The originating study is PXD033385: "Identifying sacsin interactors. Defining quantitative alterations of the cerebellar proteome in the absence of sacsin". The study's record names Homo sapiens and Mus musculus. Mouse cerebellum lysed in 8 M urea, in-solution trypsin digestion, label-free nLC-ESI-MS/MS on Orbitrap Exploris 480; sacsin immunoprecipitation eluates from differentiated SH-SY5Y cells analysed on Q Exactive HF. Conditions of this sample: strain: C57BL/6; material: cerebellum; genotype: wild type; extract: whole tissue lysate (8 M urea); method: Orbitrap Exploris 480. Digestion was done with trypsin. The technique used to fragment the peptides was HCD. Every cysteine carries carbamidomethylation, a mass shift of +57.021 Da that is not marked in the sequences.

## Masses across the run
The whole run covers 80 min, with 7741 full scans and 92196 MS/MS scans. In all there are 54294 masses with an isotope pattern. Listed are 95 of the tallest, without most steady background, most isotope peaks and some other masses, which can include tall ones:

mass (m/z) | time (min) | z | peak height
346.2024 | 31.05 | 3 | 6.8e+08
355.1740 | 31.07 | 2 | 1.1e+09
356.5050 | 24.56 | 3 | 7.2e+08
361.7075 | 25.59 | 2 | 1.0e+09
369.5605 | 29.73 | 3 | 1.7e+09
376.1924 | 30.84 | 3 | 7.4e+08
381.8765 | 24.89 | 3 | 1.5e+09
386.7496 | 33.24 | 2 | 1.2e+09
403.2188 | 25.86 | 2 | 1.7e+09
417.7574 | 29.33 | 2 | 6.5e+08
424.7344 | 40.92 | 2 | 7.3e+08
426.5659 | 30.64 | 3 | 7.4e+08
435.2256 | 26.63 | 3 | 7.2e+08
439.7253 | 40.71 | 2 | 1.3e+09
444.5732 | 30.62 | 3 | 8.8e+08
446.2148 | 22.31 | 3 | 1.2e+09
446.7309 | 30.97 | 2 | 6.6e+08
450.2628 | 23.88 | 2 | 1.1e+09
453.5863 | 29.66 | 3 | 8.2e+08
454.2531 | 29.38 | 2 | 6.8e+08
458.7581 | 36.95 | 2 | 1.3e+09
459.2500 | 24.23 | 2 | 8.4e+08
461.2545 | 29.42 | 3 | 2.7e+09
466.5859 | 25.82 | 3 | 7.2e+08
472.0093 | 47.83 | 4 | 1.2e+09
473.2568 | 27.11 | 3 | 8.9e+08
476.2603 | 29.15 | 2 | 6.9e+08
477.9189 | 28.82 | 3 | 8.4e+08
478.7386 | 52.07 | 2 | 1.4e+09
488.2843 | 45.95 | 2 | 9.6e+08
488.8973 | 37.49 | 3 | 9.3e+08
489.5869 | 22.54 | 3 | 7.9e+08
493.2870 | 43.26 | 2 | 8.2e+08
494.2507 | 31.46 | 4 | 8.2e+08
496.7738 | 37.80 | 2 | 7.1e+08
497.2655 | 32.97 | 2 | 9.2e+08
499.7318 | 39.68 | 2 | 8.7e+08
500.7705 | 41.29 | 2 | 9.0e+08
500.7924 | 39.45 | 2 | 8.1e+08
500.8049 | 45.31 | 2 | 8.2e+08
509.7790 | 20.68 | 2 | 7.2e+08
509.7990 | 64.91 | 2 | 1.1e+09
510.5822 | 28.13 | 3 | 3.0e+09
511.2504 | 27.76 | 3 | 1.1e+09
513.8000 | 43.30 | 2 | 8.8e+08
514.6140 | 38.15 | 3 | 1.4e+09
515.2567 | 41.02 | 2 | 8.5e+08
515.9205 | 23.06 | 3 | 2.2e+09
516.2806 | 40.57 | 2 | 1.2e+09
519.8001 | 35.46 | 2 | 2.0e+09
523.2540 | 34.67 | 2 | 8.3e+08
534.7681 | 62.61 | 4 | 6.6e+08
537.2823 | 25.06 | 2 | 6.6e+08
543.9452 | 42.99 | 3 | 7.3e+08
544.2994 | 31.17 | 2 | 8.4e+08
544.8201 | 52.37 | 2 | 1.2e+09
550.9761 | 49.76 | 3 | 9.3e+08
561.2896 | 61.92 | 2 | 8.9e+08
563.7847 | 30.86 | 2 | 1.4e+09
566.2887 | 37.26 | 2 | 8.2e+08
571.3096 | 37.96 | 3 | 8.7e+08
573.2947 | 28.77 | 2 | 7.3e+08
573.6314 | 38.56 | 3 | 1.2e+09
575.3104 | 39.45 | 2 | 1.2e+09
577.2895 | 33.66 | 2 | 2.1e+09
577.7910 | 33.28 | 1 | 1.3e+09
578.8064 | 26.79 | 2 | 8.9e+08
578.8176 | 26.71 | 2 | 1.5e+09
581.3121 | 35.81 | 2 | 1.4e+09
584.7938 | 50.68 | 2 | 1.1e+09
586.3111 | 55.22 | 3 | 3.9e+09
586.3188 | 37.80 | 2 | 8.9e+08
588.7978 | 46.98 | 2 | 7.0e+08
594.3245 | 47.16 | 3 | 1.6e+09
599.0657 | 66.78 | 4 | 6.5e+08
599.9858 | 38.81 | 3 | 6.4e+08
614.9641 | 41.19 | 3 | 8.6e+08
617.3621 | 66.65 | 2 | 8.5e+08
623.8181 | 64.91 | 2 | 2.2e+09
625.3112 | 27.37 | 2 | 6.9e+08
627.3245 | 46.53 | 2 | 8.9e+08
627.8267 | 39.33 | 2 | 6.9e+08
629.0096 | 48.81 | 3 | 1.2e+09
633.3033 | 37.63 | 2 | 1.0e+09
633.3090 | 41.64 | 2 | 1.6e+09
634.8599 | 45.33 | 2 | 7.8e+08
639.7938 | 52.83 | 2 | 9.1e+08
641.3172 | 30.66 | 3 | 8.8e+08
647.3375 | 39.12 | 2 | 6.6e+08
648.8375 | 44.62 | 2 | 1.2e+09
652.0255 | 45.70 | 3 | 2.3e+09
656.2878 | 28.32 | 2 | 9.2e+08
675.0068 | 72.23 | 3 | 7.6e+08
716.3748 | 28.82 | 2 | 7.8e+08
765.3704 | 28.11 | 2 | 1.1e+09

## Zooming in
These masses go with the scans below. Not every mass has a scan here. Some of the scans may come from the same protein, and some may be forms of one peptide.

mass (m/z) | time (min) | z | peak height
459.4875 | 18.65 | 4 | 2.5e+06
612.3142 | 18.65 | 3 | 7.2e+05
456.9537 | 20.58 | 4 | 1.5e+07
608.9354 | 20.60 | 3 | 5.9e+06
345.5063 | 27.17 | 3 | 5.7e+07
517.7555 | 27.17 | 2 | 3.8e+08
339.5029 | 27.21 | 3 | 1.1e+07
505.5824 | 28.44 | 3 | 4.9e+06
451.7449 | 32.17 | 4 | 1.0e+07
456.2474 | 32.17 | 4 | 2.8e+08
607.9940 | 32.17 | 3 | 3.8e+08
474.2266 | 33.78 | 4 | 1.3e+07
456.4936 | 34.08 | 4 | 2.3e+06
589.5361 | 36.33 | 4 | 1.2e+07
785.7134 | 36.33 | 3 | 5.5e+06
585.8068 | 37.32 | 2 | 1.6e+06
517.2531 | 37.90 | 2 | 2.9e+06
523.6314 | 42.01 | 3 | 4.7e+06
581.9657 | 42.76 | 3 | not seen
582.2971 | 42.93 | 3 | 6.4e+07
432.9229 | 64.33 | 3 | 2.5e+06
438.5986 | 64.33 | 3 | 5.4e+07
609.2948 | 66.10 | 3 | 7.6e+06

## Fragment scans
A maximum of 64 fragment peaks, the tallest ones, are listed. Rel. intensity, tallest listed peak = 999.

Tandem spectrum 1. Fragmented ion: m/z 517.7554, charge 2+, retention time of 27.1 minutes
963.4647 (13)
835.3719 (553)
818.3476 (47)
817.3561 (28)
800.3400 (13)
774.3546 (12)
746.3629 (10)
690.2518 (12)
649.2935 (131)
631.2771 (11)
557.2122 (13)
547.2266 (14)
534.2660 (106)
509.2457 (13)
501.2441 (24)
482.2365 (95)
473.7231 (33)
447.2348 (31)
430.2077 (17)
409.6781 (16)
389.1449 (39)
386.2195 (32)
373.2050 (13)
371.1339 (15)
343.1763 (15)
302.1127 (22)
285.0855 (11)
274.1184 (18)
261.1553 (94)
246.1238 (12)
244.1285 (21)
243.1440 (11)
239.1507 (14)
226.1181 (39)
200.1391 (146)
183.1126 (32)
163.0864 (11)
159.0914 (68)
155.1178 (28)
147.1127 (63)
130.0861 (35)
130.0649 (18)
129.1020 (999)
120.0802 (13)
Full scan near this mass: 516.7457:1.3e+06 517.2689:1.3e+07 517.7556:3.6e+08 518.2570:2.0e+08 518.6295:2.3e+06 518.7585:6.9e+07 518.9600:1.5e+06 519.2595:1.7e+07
Assignment: AKWDSWNK
ID confidence: high
Peaks accounted for: 129.1020 y1-H2O | 835.3719 y6 | 200.1391 b2 | 649.2935 y5 | 534.2660 y4 | 482.2365 y7^2 | 261.1553 y2 | 159.0914 W immonium | 147.1127 y1 | 818.3476 y6-NH3 | 389.1449 WDS internal | 130.0861 y1-NH3 | 473.7231 y7-NH3^2 | 183.1126 b2-NH3 | 386.2195 b3 | 447.2348 y3 | 817.3561 y6-H2O | 501.2441 b4 | 302.1127 WD internal | 244.1285 y2-NH3 | 274.1184 SW internal | 430.2077 y3-NH3 | 409.6781 y6-NH3^2 | 371.1339 WDS-H2O internal | 509.2457 parent-NH3^2 | 963.4647 y7 | 774.3546 b6 | 246.1238 SW-CO internal | 631.2771 y5-H2O | 243.1440 y2-H2O | 746.3629 a6

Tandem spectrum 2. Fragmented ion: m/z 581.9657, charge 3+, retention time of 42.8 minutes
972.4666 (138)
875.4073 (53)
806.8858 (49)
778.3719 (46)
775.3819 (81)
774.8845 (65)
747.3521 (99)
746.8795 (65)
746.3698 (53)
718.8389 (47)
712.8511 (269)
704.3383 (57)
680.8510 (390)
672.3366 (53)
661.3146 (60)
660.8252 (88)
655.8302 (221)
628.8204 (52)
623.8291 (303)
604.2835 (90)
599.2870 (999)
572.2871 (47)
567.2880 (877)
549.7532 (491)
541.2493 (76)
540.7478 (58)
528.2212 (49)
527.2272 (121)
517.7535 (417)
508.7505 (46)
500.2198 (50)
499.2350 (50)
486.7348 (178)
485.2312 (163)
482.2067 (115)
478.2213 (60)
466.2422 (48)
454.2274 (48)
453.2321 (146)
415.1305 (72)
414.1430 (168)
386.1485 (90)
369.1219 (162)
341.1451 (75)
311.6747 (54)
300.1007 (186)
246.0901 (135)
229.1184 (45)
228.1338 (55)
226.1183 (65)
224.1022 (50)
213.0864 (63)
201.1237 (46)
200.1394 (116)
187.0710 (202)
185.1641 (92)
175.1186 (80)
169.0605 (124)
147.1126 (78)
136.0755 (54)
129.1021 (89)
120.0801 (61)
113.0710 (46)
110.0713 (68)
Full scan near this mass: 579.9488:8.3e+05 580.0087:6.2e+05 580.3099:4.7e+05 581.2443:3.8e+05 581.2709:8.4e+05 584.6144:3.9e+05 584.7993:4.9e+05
Assignment: ETQIVSLPQEENEVK isolated at M+1
ID confidence: fairly high
Peaks accounted for: 486.7348 y8^2 | 972.4666 y8 | 747.3521 y6 | 129.1021 y1-H2O | 147.1126 y1 | 341.1451 b3-H2O | 213.0864 b2-H2O | 478.2213 y8-NH3^2 | 875.4073 y7 | 454.2274 b4-H2O

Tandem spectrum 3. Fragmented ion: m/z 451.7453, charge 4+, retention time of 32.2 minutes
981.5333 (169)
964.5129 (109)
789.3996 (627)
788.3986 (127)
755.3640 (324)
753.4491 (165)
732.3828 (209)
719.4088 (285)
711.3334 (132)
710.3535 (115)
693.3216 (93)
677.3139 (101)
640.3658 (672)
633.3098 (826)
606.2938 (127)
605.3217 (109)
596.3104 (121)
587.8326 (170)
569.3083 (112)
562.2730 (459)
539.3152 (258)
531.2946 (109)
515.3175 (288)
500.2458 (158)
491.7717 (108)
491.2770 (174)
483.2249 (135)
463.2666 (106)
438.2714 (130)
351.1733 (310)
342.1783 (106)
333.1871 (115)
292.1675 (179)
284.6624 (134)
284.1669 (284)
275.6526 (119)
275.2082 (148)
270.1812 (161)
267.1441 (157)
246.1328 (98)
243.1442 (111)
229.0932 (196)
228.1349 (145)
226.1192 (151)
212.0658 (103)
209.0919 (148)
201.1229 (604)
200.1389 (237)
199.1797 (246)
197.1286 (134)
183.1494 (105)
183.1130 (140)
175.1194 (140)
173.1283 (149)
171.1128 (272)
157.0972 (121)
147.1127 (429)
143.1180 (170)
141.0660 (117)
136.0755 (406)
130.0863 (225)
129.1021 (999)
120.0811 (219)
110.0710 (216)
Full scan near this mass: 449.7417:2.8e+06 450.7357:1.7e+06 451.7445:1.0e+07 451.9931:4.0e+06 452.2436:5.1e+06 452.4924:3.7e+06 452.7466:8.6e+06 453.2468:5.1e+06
Assignment: NKQELD[-18.0106]INNITTYKK
ID confidence: medium
Peaks accounted for: 129.1021 y1-H2O | 640.3658 y5 | 147.1127 y1 | 136.0755 Y immonium | 539.3152 y4 | 130.0863 y1-NH3 | 491.2770 y8^2 | 981.5333 y8 | 753.4491 y6 | 500.2458 b4 | 226.1192 b2-NH3 | 275.2082 y2 | 483.2249 b4-NH3 | 438.2714 y3 | 710.3535 b6 | 243.1442 b2 | 964.5129 y8-NH3 | 342.1783 INN internal | 693.3216 b6-NH3

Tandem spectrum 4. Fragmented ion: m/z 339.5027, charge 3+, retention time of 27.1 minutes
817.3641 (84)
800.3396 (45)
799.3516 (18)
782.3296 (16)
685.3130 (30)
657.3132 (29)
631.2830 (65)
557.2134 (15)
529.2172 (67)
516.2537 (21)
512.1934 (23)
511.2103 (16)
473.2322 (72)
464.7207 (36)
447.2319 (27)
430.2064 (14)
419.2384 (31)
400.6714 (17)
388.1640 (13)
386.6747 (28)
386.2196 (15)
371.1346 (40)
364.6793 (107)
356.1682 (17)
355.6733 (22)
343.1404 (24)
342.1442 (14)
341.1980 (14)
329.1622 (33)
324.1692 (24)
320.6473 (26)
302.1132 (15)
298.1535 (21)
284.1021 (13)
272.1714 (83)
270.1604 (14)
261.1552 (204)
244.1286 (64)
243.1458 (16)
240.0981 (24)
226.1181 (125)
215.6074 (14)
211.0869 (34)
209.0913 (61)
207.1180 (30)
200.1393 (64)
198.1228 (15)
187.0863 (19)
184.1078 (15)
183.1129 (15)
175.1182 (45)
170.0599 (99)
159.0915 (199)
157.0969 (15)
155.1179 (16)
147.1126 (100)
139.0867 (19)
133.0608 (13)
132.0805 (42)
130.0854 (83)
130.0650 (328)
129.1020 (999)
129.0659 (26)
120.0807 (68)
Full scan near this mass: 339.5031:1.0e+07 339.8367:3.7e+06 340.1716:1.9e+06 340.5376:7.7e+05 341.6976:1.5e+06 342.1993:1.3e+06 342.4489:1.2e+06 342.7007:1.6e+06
Against scan 1, this peptide measures about 18.01 Da lighter. The peaks in common include scan 1's b2, b3, y1, y2 and y3. Moved by the same mass, divided by the ion's charge: scan 1's y4 to 516.2537, y5 to 631.2830, y6 to 817.3641, y7^2 to 473.2322.
Assignment: AKWDS[-18.0106]WNK
ID confidence: medium
Alternative assignments: AKWD[-18.0106]SWNK (very low)
The fragments leave the site open.
Peaks accounted for under the best match: 129.1020 y1-H2O | 261.1552 y2 | 159.0915 W immonium | 147.1126 y1 | 817.3641 y6 | 130.0854 y1-NH3 | 473.2322 y7^2 | 631.2830 y5 | 200.1393 b2 | 244.1286 y2-NH3 | 800.3396 y6-NH3 | 371.1346 WDS[-18.0106] internal | 464.7207 y7-NH3^2 | 447.2319 y3 | 516.2537 y4 | 799.3516 y6-H2O | 400.6714 y6-NH3^2 | 243.1458 y2-H2O | 386.2196 b3 | 557.2134 WDS[-18.0106]W internal | 183.1129 b2-NH3 | 430.2064 y3-NH3 | 215.6074 y3-NH3^2

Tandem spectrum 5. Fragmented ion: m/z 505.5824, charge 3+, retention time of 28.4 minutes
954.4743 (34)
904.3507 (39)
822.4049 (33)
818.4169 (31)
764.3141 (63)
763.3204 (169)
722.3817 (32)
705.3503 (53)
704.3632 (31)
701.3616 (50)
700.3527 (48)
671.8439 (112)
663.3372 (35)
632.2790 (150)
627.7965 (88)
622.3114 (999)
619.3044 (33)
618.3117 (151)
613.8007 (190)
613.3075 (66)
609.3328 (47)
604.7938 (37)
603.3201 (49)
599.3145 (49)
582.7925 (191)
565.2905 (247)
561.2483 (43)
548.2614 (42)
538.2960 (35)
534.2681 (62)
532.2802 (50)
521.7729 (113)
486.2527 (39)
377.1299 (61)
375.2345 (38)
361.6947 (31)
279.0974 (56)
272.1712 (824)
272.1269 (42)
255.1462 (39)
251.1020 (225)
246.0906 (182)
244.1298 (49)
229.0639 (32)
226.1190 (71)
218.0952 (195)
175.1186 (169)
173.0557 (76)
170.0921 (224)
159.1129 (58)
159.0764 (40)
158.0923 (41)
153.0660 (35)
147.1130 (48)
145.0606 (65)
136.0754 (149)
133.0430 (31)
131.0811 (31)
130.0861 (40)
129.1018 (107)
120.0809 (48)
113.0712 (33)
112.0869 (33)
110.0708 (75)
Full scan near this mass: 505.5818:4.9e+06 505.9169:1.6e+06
Assignment: DGVNSANRYYLSR
ID confidence: high
Peaks accounted for: 622.3114 y10^2 | 565.2905 y9^2 | 613.8007 y10-NH3^2 | 175.1186 y1 | 136.0754 Y immonium | 521.7729 y8^2 | 671.8439 y11^2 | 173.0557 b2 | 613.3075 y10-H2O^2 | 145.0606 a2 | 701.3616 y5 | 244.1298 a3 | 700.3527 y12^2 | 272.1269 b3 | 158.0923 y1-NH3 | 486.2527 y7^2 | 375.2345 y3 | 538.2960 y4 | 663.3372 y11-NH3^2 | 954.4743 y7-NH3 | 112.0869 R-NH3 immonium

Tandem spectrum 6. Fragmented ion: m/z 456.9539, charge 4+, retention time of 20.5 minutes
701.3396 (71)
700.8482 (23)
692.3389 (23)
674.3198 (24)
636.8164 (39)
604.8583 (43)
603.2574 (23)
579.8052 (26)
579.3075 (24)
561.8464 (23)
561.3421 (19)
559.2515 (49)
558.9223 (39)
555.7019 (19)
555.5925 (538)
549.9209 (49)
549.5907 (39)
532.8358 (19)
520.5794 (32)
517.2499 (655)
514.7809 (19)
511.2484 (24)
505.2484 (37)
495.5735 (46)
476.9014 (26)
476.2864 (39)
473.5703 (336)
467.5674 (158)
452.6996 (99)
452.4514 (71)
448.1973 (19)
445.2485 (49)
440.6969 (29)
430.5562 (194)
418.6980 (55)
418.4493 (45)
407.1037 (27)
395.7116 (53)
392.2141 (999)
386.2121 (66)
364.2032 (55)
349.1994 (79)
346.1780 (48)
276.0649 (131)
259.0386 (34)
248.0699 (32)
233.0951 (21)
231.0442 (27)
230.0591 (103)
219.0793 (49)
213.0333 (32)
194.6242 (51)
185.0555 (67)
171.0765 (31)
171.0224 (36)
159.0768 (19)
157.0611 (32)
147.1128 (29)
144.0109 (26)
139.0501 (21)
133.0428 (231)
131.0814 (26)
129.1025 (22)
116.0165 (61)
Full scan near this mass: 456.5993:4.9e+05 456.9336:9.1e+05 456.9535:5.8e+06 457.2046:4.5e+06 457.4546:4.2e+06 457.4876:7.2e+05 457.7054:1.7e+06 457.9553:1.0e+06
Assignment: CDMEDERVVSSERGR
ID confidence: high
Peaks accounted for: 392.2141 y10^3 | 517.2499 y13^3 | 555.5925 y14^3 | 473.5703 y12^3 | 133.0428 a1 | 430.5562 y11^3 | 276.0649 b2 | 452.6996 parent-NH3^4 | 349.1994 y9^3 | 701.3396 y12-NH3^2 | 452.4514 parent-H2O^4 | 395.7116 y7^2 | 194.6242 y3^2 | 445.2485 y8^2 | 346.1780 y6^2 | 636.8164 y11-NH3^2 | 248.0699 a2 | 407.1037 b3 | 579.8052 y10-NH3^2 M+1 | 579.3075 y10-NH3^2 | 674.3198 y6-NH3 | 700.8482 y12-H2O^2 | 514.7809 y9-NH3^2

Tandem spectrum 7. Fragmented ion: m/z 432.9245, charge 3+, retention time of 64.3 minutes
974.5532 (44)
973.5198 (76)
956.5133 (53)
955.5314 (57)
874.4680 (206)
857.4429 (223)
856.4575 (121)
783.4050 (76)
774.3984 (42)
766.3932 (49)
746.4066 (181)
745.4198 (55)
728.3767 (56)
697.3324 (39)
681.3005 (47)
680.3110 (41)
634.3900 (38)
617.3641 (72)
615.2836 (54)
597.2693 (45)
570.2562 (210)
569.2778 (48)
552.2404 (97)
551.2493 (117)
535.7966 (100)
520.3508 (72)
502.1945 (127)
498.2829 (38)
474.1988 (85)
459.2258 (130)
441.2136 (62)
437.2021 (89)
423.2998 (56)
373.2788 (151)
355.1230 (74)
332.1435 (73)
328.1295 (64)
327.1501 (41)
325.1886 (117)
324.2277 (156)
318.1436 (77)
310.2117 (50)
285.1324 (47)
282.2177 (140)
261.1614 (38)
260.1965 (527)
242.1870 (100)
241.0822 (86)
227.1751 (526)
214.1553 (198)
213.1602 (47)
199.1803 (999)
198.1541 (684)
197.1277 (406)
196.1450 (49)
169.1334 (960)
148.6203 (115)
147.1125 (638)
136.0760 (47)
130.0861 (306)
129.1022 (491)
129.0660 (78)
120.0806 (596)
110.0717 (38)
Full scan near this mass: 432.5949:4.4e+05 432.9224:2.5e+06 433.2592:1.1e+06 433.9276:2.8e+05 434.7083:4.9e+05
Assignment: LLPVQ[-17.0265]ENFLLK
ID confidence: low
Alternative assignments: LLPVQEN[-17.0265]FLLK (very low)
The fragments leave the site open.
Peaks accounted for under the best match: 199.1803 a2 | 169.1334 PV-CO internal | 147.1125 y1 | 120.0806 F immonium | 260.1965 y2 | 227.1751 b2 | 129.1022 y1-H2O | 197.1277 PV internal | 130.0861 y1-NH3 | 857.4429 y7-NH3 | 874.4680 y7 | 746.4066 y6-NH3 | 324.2277 b3 | 373.2788 y3 | 502.1945 Q[-17.0265]ENF internal | 856.4575 y7-H2O | 551.2493 PVQ[-17.0265]EN internal | 535.7966 y9^2 | 242.1870 y2-H2O | 437.2021 PVQ[-17.0265]E internal | 241.0822 Q[-17.0265]E internal | 355.1230 Q[-17.0265]EN internal | 520.3508 y4 | 617.3641 y5-NH3 | 955.5314 y8-H2O | 423.2998 b4 | 745.4198 y6-H2O | 956.5133 y8-NH3 | 310.2117 LPV internal | 261.1614 FL internal | 634.3900 y5

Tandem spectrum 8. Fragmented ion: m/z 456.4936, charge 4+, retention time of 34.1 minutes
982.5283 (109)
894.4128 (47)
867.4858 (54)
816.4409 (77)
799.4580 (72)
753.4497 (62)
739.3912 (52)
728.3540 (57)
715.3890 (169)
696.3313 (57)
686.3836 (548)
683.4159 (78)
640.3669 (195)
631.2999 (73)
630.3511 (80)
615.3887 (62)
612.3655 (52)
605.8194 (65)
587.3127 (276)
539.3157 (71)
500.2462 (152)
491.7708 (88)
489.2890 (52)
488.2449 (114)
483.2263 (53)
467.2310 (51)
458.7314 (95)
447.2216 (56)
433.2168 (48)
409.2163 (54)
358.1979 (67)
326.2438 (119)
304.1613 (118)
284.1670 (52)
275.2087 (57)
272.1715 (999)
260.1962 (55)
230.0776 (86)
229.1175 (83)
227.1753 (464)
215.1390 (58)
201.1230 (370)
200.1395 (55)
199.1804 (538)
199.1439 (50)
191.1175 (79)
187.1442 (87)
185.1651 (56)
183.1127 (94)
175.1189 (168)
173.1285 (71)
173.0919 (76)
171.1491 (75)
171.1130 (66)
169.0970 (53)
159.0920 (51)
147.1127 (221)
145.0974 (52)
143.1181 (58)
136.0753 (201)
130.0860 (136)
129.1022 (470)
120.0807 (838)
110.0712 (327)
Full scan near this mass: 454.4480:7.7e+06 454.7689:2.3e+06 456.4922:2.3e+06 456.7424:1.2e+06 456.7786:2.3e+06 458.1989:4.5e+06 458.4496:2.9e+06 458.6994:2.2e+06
Assignment: NKQELDIN[+0.9840]NITTYKK
ID confidence: medium
Alternative assignments: NKQELDINN[+0.9840]ITTYKK (very low)
The fragments leave the site open.
Peaks accounted for under the best match: 129.1022 y1-H2O | 147.1127 y1 | 136.0753 Y immonium | 640.3669 y5 | 500.2462 b4 | 130.0860 y1-NH3 | 982.5283 y8 | 491.7708 y8^2 | 539.3157 y4 | 605.8194 y10^2 | 753.4497 y6 | 275.2087 y2 | 728.3540 b6 | 867.4858 y7 | 483.2263 b4-NH3

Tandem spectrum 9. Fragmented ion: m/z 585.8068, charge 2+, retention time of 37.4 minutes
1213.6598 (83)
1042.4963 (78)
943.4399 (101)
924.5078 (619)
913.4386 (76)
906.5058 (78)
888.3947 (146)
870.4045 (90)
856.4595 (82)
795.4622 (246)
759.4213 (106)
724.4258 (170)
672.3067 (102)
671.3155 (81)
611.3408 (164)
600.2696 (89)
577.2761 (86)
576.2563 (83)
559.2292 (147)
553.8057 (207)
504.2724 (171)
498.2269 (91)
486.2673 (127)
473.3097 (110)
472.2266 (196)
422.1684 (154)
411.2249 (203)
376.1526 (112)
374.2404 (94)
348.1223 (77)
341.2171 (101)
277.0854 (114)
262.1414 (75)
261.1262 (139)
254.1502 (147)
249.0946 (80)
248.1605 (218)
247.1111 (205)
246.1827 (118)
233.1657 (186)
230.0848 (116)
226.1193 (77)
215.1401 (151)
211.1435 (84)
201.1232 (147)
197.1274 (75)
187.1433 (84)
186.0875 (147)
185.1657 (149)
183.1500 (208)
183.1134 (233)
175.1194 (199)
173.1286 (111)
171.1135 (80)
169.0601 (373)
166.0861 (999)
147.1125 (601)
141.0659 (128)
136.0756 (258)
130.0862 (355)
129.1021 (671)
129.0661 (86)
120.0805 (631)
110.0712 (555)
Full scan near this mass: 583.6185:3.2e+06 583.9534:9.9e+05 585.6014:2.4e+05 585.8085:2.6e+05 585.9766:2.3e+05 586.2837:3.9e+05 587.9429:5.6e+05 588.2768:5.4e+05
Assignment: VM[+15.9949]EALSLYTK
ID confidence: high
Peaks accounted for: 129.1021 y1-H2O | 924.5078 y8 | 147.1125 y1 | 130.0862 y1-NH3 | 136.0756 Y immonium | 795.4622 y7 | 183.1134 b2-CH4SO | 248.1605 y2 | 553.8057 parent-CH4SO^2 | 247.1111 b2 | 411.2249 y3 | 724.4258 y6 | 611.3408 y5 | 376.1526 b3 | 348.1223 M[+15.9949]EA internal

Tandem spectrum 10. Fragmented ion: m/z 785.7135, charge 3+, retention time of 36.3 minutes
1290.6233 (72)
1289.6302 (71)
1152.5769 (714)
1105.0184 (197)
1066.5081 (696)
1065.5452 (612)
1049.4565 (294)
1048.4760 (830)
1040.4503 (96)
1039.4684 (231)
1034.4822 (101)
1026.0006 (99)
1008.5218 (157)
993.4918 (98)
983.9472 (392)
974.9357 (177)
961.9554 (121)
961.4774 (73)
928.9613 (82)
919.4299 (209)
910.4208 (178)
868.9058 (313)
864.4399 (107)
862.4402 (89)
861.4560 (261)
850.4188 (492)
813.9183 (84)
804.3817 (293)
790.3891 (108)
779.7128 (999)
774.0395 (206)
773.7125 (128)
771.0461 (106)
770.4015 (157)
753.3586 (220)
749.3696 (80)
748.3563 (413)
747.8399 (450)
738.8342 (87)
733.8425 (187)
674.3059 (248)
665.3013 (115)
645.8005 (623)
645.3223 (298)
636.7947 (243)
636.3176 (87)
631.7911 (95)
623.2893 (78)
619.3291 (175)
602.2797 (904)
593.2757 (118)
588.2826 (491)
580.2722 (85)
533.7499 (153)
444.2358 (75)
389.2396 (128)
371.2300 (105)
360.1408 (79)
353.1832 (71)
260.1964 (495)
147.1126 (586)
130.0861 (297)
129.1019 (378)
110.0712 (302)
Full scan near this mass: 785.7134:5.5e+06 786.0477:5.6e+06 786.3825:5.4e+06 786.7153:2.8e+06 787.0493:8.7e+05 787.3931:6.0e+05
Assignment: TWRKYDTDHSGFIETEELK
ID confidence: high
Peaks accounted for: 779.7128 parent-H2O^3 | 602.2797 b9^2 | 1048.4760 b17^2 | 1152.5769 y10 | 645.8005 b10^2 | 1065.5452 y9 | 147.1126 y1 | 260.1964 y2 | 850.4188 b6 | 747.8399 b12^2 | 983.9472 b16^2 | 129.1019 y1-H2O | 868.9058 b14^2 | 110.0712 H immonium | 645.3223 y11^2 | 130.0861 y1-NH3 | 804.3817 b13^2 | 861.4560 y7 | 674.3059 b11^2 | 636.7947 b10-H2O^2 | 1039.4684 b17-H2O^2 | 753.3586 y13^2 | 919.4299 b15^2 | 1105.0184 b18^2 | 910.4208 b15-H2O^2 | 974.9357 b16-H2O^2 | 619.3291 y5 | 1008.5218 y8 | 533.7499 b8^2 | 389.2396 y3 | 593.2757 b9-H2O^2 | 665.3013 b11-H2O^2 | 371.2300 y3-H2O | 738.8342 b12-H2O^2 | 636.3176 y11-H2O^2 | 360.1408 ETE internal | 444.2358 b3 | 1290.6233 y11 M+1 | 1289.6302 y11

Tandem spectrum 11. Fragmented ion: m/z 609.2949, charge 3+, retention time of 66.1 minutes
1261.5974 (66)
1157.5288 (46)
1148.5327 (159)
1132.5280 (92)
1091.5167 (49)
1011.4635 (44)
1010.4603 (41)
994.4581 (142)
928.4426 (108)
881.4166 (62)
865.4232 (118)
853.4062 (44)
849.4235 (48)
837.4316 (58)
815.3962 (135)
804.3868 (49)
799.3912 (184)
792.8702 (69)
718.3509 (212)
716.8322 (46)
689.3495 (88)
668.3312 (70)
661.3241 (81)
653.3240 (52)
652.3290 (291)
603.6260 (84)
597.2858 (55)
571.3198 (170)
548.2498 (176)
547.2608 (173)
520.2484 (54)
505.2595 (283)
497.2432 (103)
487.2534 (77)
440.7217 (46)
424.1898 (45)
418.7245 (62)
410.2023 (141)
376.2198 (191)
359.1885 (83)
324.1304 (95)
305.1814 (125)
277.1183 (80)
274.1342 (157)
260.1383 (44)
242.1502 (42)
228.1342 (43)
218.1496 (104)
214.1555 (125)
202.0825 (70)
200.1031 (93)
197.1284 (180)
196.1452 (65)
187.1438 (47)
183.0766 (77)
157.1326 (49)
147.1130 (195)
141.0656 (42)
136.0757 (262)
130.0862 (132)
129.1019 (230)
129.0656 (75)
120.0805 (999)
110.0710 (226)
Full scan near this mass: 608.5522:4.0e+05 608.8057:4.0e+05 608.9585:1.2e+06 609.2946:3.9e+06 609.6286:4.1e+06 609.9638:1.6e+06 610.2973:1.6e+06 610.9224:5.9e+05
Assignment: not identified

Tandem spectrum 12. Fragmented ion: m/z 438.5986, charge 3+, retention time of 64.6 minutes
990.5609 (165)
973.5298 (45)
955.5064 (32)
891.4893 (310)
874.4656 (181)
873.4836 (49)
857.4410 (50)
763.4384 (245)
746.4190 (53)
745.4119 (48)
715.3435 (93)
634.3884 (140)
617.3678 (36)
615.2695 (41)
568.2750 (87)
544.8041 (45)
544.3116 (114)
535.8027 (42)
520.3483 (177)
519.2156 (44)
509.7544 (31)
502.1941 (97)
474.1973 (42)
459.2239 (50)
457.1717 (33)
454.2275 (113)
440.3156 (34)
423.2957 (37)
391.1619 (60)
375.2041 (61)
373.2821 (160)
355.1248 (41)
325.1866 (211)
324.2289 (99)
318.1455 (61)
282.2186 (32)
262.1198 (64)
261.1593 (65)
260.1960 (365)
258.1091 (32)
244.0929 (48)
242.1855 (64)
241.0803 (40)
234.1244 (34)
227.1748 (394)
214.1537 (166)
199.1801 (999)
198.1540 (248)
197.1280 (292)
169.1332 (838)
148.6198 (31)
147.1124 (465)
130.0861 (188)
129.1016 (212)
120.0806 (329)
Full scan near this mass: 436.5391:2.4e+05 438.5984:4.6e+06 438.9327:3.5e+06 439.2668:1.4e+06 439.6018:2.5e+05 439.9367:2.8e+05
Assignment: LLPVQENFLLK
ID confidence: high
Peaks accounted for: 199.1801 a2 | 169.1332 PV-CO internal | 147.1124 y1 | 227.1748 b2 | 260.1960 y2 | 120.0806 F immonium | 891.4893 y7 | 197.1280 PV internal | 763.4384 y6 | 129.1016 y1-H2O | 325.1866 PVQ internal | 130.0861 y1-NH3 | 874.4656 y7-NH3 | 520.3483 y4 | 990.5609 y8 | 373.2821 y3 | 634.3884 y5 | 544.3116 y9^2 | 454.2275 PVQE internal | 324.2289 b3 | 715.3435 PVQENF internal | 568.2750 PVQEN internal | 261.1593 FL internal | 262.1198 NF internal | 242.1855 y2-H2O | 375.2041 NFL internal | 391.1619 ENF internal | 873.4836 y7-H2O | 244.0929 EN internal | 973.5298 y8-NH3 | 519.2156 QENF internal | 535.8027 y9-NH3^2 | 423.2957 b4 | 617.3678 y5-NH3 | 234.1244 NF-CO internal | 258.1091 QE internal

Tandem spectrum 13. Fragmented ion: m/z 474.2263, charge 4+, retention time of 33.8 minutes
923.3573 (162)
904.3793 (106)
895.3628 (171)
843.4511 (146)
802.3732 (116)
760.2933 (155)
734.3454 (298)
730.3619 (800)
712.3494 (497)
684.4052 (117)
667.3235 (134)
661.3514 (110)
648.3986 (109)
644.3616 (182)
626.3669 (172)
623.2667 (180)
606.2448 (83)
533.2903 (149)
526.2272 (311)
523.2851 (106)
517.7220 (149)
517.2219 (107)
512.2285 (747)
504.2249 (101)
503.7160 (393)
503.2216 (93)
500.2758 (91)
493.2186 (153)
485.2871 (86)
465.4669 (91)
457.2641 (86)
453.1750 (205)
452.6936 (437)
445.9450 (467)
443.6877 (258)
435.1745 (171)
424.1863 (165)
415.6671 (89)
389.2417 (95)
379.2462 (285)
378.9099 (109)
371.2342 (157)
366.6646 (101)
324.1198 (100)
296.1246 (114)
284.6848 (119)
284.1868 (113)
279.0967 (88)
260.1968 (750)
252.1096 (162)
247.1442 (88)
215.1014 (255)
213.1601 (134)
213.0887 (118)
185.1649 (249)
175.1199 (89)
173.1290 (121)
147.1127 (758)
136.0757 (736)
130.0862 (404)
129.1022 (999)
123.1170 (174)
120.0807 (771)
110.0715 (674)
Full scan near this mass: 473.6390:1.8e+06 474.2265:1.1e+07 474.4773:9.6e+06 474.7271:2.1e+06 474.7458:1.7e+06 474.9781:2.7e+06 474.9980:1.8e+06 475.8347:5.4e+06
Assignment: KYDTDHSGFIET[-18.0106]EELK
ID confidence: low
Alternative assignments: KYDTDHSGFIETE[-18.0106]ELK (very low); KYDTDHSGFIE[-18.0106]TEELK (very low); KYDTDHSGFIETEE[-18.0106]LK (very low)
The fragments leave the site open.
Peaks accounted for under the best match: 129.1022 y1-H2O | 730.3619 y6 | 120.0807 F immonium | 147.1127 y1 | 260.1968 y2 | 136.0757 Y immonium | 110.0715 H immonium | 712.3494 y6-H2O | 452.6936 b8^2 | 130.0862 y1-NH3 | 526.2272 b9^2 | 443.6877 b8-H2O^2 | 623.2667 b5 | 424.1863 b7^2 | 843.4511 y7 | 213.0887 ET[-18.0106] internal | 517.2219 b9-H2O^2 | 904.3793 b8 | 389.2417 y3 | 500.2758 y4-H2O | 415.6671 b7-NH3^2 | 279.0967 YD internal | 606.2448 b5-NH3

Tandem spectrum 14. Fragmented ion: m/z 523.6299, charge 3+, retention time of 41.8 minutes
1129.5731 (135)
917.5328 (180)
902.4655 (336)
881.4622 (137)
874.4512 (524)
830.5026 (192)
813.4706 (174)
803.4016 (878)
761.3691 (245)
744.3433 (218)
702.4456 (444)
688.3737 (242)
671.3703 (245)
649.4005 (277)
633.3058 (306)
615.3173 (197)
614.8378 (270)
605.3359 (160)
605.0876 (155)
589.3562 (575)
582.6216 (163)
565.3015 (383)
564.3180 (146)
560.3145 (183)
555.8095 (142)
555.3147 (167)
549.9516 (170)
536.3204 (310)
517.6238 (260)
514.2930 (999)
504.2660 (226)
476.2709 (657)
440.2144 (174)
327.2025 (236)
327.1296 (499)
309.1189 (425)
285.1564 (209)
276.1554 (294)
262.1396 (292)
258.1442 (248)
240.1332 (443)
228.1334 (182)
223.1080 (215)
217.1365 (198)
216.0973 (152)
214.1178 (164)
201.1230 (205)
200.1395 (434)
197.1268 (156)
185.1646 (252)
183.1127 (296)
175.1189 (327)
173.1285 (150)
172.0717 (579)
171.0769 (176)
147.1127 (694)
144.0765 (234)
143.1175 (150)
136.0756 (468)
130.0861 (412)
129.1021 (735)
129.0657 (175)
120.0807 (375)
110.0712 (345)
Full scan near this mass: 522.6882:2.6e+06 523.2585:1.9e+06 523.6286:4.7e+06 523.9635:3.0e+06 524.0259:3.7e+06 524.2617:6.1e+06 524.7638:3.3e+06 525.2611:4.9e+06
Assignment: QVIVNLVDQAGREK
ID confidence: high
Peaks accounted for: 803.4016 y7 | 129.1021 y1-H2O | 147.1127 y1 | 200.1395 a2 | 130.0861 y1-NH3 | 565.3015 y10^2 | 902.4655 y8 | 536.3204 b5-H2O | 276.1554 y2 | 649.4005 b6-H2O | 614.8378 y11^2 | 517.6238 parent-H2O^3 | 258.1442 y2-H2O | 688.3737 y6 | 327.2025 IVN internal | 560.3145 y5 | 228.1334 b2

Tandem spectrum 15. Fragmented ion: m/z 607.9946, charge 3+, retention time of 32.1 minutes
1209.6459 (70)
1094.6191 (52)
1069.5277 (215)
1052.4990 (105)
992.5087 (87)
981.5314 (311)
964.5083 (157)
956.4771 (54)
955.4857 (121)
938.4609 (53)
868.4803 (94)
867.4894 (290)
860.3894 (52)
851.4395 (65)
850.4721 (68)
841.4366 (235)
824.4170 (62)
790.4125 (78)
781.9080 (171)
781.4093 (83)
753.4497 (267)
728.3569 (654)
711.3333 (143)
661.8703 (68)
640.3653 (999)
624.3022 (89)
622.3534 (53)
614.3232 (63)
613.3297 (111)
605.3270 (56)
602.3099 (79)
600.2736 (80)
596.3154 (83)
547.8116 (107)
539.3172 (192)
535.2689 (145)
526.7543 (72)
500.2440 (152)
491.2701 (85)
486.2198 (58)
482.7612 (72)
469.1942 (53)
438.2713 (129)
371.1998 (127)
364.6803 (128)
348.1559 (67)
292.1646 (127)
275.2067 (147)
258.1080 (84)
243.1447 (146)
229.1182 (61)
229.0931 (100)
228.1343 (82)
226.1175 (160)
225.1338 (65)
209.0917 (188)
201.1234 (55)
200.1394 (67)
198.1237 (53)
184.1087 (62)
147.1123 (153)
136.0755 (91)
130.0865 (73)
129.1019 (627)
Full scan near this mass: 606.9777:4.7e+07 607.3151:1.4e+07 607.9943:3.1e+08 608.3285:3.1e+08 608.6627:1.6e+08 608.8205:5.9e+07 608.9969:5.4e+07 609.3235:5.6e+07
Assignment: NKQELDINNITTYKK
ID confidence: high
Peaks accounted for: 640.3653 y5 | 728.3569 b6 | 129.1019 y1-H2O | 981.5314 y8 | 867.4894 y7 | 753.4497 y6 | 841.4366 b7 | 1069.5277 b9 | 539.3172 y4 | 781.9080 y13-NH3^2 | 226.1175 b2-NH3 | 964.5083 y8-NH3 | 147.1123 y1 | 500.2440 b4 | 275.2067 y2 | 243.1447 b2 | 535.2689 b9^2 | 711.3333 b6-NH3 | 438.2713 y3 | 364.6803 b6^2 | 292.1646 YK internal | 371.1998 b3 | 955.4857 b8 | 613.3297 b5 | 547.8116 y9^2 | 1052.4990 b9-NH3 | 229.0931 NN internal | 136.0755 Y immonium | 491.2701 y8^2 | 258.1080 QE internal | 781.4093 y13-H2O^2 | 228.1343 IN internal | 602.3099 parent-NH3^3 | 790.4125 y13^2 | 130.0865 y1-NH3 | 482.7612 y8-NH3^2 | 526.7543 b9-NH3^2 | 1209.6459 y10 | 661.8703 y11^2 | 850.4721 y7-NH3 | 200.1394 IN-CO internal | 225.1338 b2-H2O | 824.4170 b7-NH3 | 229.1182 LD internal | 486.2198 QELD internal | 605.3270 y10^2 | 201.1234 LD-CO internal | 622.3534 y5-H2O | 938.4609 b8-NH3 | 1094.6191 y9

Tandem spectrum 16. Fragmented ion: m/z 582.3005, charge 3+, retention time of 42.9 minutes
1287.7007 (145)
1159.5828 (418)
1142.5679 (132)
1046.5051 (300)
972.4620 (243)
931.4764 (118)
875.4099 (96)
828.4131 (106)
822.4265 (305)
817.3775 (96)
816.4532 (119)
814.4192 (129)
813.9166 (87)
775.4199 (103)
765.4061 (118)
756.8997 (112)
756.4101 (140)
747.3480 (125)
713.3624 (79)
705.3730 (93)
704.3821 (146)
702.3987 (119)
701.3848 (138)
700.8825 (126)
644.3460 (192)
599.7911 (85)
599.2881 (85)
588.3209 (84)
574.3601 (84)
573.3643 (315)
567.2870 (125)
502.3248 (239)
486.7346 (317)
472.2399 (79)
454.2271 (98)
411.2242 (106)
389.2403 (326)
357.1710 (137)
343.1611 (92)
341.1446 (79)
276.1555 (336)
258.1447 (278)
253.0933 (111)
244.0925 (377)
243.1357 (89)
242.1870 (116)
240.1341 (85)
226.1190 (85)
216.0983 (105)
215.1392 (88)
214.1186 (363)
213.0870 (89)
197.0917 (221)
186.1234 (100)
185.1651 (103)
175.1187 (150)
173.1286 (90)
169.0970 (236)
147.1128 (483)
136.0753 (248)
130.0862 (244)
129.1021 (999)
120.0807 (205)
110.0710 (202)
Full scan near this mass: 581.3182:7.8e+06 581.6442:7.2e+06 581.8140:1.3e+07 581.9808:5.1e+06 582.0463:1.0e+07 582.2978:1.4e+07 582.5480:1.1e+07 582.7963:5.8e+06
Assignment: ETQIVSLPQEENEVK isolated at M+2
ID confidence: fairly high
Peaks accounted for: 129.1021 y1-H2O | 147.1128 y1 | 486.7346 y8^2 | 130.0862 y1-NH3 | 972.4620 y8 | 747.3480 y6 | 756.8997 y13^2 | 454.2271 b4-H2O | 875.4099 y7 | 213.0870 b2-H2O | 341.1446 b3-H2O | 472.2399 b4

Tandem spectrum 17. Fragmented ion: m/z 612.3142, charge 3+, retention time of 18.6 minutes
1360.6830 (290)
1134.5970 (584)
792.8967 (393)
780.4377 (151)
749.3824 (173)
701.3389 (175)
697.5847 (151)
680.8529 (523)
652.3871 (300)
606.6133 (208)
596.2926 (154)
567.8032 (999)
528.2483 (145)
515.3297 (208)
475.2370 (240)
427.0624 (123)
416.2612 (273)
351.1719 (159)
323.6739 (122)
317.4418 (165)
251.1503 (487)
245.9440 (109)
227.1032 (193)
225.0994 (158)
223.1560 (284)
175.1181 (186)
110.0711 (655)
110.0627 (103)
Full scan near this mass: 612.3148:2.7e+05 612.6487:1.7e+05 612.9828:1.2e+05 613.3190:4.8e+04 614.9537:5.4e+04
Assignment: HLSHPEPEQQHVIQR
ID confidence: high
Peaks accounted for: 567.8032 y9^2 | 110.0711 H immonium | 1134.5970 y9 | 680.8529 y11^2 | 251.1503 b2 | 792.8967 y13^2 | 652.3871 y5 | 1360.6830 y11 | 223.1560 a2 | 416.2612 y3 | 475.2370 b4 | 515.3297 y4 | 227.1032 PE internal | 175.1181 y1 | 701.3389 b6 | 749.3824 y12^2 | 351.1719 b6^2 | 225.0994 SH internal | 780.4377 y6 | 528.2483 b9^2

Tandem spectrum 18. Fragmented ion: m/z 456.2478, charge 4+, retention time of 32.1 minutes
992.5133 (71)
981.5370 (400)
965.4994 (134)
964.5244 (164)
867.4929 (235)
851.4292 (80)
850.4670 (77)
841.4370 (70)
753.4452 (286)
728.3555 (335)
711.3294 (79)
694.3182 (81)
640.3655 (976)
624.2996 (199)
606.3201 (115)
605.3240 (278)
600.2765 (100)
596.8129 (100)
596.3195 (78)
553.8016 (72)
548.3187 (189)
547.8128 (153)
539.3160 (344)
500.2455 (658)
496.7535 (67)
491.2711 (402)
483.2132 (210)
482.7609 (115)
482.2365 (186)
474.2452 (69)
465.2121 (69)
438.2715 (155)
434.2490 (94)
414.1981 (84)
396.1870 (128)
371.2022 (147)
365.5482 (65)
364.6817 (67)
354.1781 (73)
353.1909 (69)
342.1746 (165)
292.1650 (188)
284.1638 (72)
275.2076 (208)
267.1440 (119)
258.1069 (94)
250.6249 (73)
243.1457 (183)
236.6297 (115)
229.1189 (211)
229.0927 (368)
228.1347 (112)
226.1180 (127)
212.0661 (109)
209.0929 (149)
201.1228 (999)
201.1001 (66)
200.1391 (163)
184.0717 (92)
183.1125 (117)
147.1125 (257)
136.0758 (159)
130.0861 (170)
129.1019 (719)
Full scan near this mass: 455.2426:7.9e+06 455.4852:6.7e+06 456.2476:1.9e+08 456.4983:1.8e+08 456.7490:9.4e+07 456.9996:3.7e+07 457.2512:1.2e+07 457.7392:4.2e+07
The same neutral mass as scan 15, in a different charge state and at about the same time. The peaks in common include that scan's y4, y5, y6, y7, y8, y8^2, y9^2 and y10^2.
Assignment: NKQELDINNITTYKK
ID confidence: high
Peaks accounted for: 201.1228 LD-CO internal | 640.3655 y5 | 129.1019 y1-H2O | 500.2455 b4 | 491.2711 y8^2 | 981.5370 y8 | 229.0927 NN internal | 539.3160 y4 | 728.3555 b6 | 753.4452 y6 | 605.3240 y10^2 | 147.1125 y1 | 867.4929 y7 | 229.1189 LD internal | 483.2132 b4-NH3 | 275.2076 y2 | 548.3187 y9^2 M+1 | 292.1650 YK internal | 482.2365 b4-H2O | 243.1457 b2 | 130.0861 y1-NH3 | 342.1746 INN internal | 200.1391 IN-CO internal | 136.0758 Y immonium | 438.2715 y3 | 547.8128 y9^2 | 371.2022 b3 | 226.1180 b2-NH3 | 482.7609 y8-NH3^2 | 228.1347 IN internal | 596.8129 y10-NH3^2 | 258.1069 QE internal | 434.2490 y7^2 | 711.3294 b6-NH3 | 596.3195 y10-H2O^2 | 850.4670 y7-NH3 | 354.1781 b3-NH3 | 250.6249 b4^2 | 841.4370 b7 | 353.1909 b3-H2O | 364.6817 b6^2 | 365.5482 y9^3

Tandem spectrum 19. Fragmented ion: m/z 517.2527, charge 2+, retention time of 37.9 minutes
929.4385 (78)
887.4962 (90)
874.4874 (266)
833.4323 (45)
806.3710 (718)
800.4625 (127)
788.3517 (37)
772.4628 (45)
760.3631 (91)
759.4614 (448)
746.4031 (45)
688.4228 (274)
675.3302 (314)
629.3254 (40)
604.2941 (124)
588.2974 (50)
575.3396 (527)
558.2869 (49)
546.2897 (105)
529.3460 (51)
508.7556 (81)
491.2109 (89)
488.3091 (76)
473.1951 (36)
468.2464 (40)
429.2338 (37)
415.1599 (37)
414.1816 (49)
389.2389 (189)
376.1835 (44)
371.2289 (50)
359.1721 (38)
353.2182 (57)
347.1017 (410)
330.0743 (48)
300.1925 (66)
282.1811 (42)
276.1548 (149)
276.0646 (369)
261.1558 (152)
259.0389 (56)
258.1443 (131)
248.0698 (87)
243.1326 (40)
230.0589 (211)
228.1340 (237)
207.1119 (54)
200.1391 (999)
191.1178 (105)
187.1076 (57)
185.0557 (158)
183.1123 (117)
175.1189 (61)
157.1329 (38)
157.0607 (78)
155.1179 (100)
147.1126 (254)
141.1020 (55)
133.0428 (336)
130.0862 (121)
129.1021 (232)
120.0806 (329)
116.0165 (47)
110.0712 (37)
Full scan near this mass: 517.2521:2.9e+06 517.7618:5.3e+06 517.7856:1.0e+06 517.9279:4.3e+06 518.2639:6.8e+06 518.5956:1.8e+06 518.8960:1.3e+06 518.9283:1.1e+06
Assignment: NIMALS[+27.9949]DGGK
ID confidence: fairly high
Peaks accounted for: 200.1391 a2 | 806.3710 y8 | 675.3302 y7 | 147.1126 y1 | 228.1340 b2 | 129.1021 y1-H2O | 261.1558 y3 | 604.2941 y6 | 130.0862 y1-NH3 | 491.2109 y5 | 187.1076 y2-NH3 | 376.1835 y4 | 359.1721 b3 | 473.1951 y5-H2O

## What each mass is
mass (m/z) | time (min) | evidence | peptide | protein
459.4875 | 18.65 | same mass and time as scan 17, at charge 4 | HLSHPEPEQQHVIQR | Acin1
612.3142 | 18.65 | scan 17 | HLSHPEPEQQHVIQR | Acin1
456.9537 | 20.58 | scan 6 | CDMEDERVVSSERGR | Rab3a
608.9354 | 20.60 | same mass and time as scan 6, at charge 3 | CDMEDERVVSSERGR | Rab3a
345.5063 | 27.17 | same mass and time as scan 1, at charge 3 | AKWDSWNK | Dbi
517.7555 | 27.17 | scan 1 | AKWDSWNK | Dbi
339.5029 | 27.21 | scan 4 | AKWDS[-18.0106]WNK (site uncertain) | Dbi
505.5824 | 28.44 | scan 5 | DGVNSANRYYLSR | Inpp5f
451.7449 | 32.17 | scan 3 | NKQELD[-18.0106]INNITTYKK (uncertain) | Calb1, if the peptide is right
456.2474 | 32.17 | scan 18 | NKQELDINNITTYKK | Calb1
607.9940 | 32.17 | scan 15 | NKQELDINNITTYKK | Calb1
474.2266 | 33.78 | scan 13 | KYDTDHSGFIET[-18.0106]EELK (site uncertain) | Calb1
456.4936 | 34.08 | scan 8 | NKQELDIN[+0.9840]NITTYKK (site uncertain) | Calb1
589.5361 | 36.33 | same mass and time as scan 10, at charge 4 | TWRKYDTDHSGFIETEELK | Calb1
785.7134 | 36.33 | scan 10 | TWRKYDTDHSGFIETEELK | Calb1
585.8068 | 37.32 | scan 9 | VM[+15.9949]EALSLYTK | Stam
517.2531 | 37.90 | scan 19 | NIMALS[+27.9949]DGGK | Calb1
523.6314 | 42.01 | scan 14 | QVIVNLVDQAGREK | Inpp5f
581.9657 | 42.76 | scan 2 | ETQIVSLPQEENEVK isolated at M+1 | Acin1
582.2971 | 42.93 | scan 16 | ETQIVSLPQEENEVK isolated at M+2 | Acin1
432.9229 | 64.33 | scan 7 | LLPVQ[-17.0265]ENFLLK (uncertain) | Calb1 (or a close relative), if the peptide is right
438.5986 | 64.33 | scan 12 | LLPVQENFLLK | Calb1 (or a close relative)
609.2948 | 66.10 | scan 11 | unknown | -

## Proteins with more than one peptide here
- Scans 2, 16 and 17: 2 peptides of Apoptotic chromatin condensation inducer in the nucleus (Acin1, Q9JIX8). These scans cover residues 364-378 and 708-722 of its 1338 residues.
- Scans 5 and 14: 2 peptides of Phosphatidylinositide phosphatase SAC2 (Inpp5f, Q8CDA1). These scans cover residues 372-385 and 540-552 of its 1132 residues.
- Scans 8, 10, 12, 13, 15, 18 and 19: 5 peptides of Calbindin (Calb1, P12658). These scans cover residues 106-124, 170-180 and 222-246 of its 261 residues. 1 of the peptides could also come from a close relative. Scans 3 and 7 may belong here too.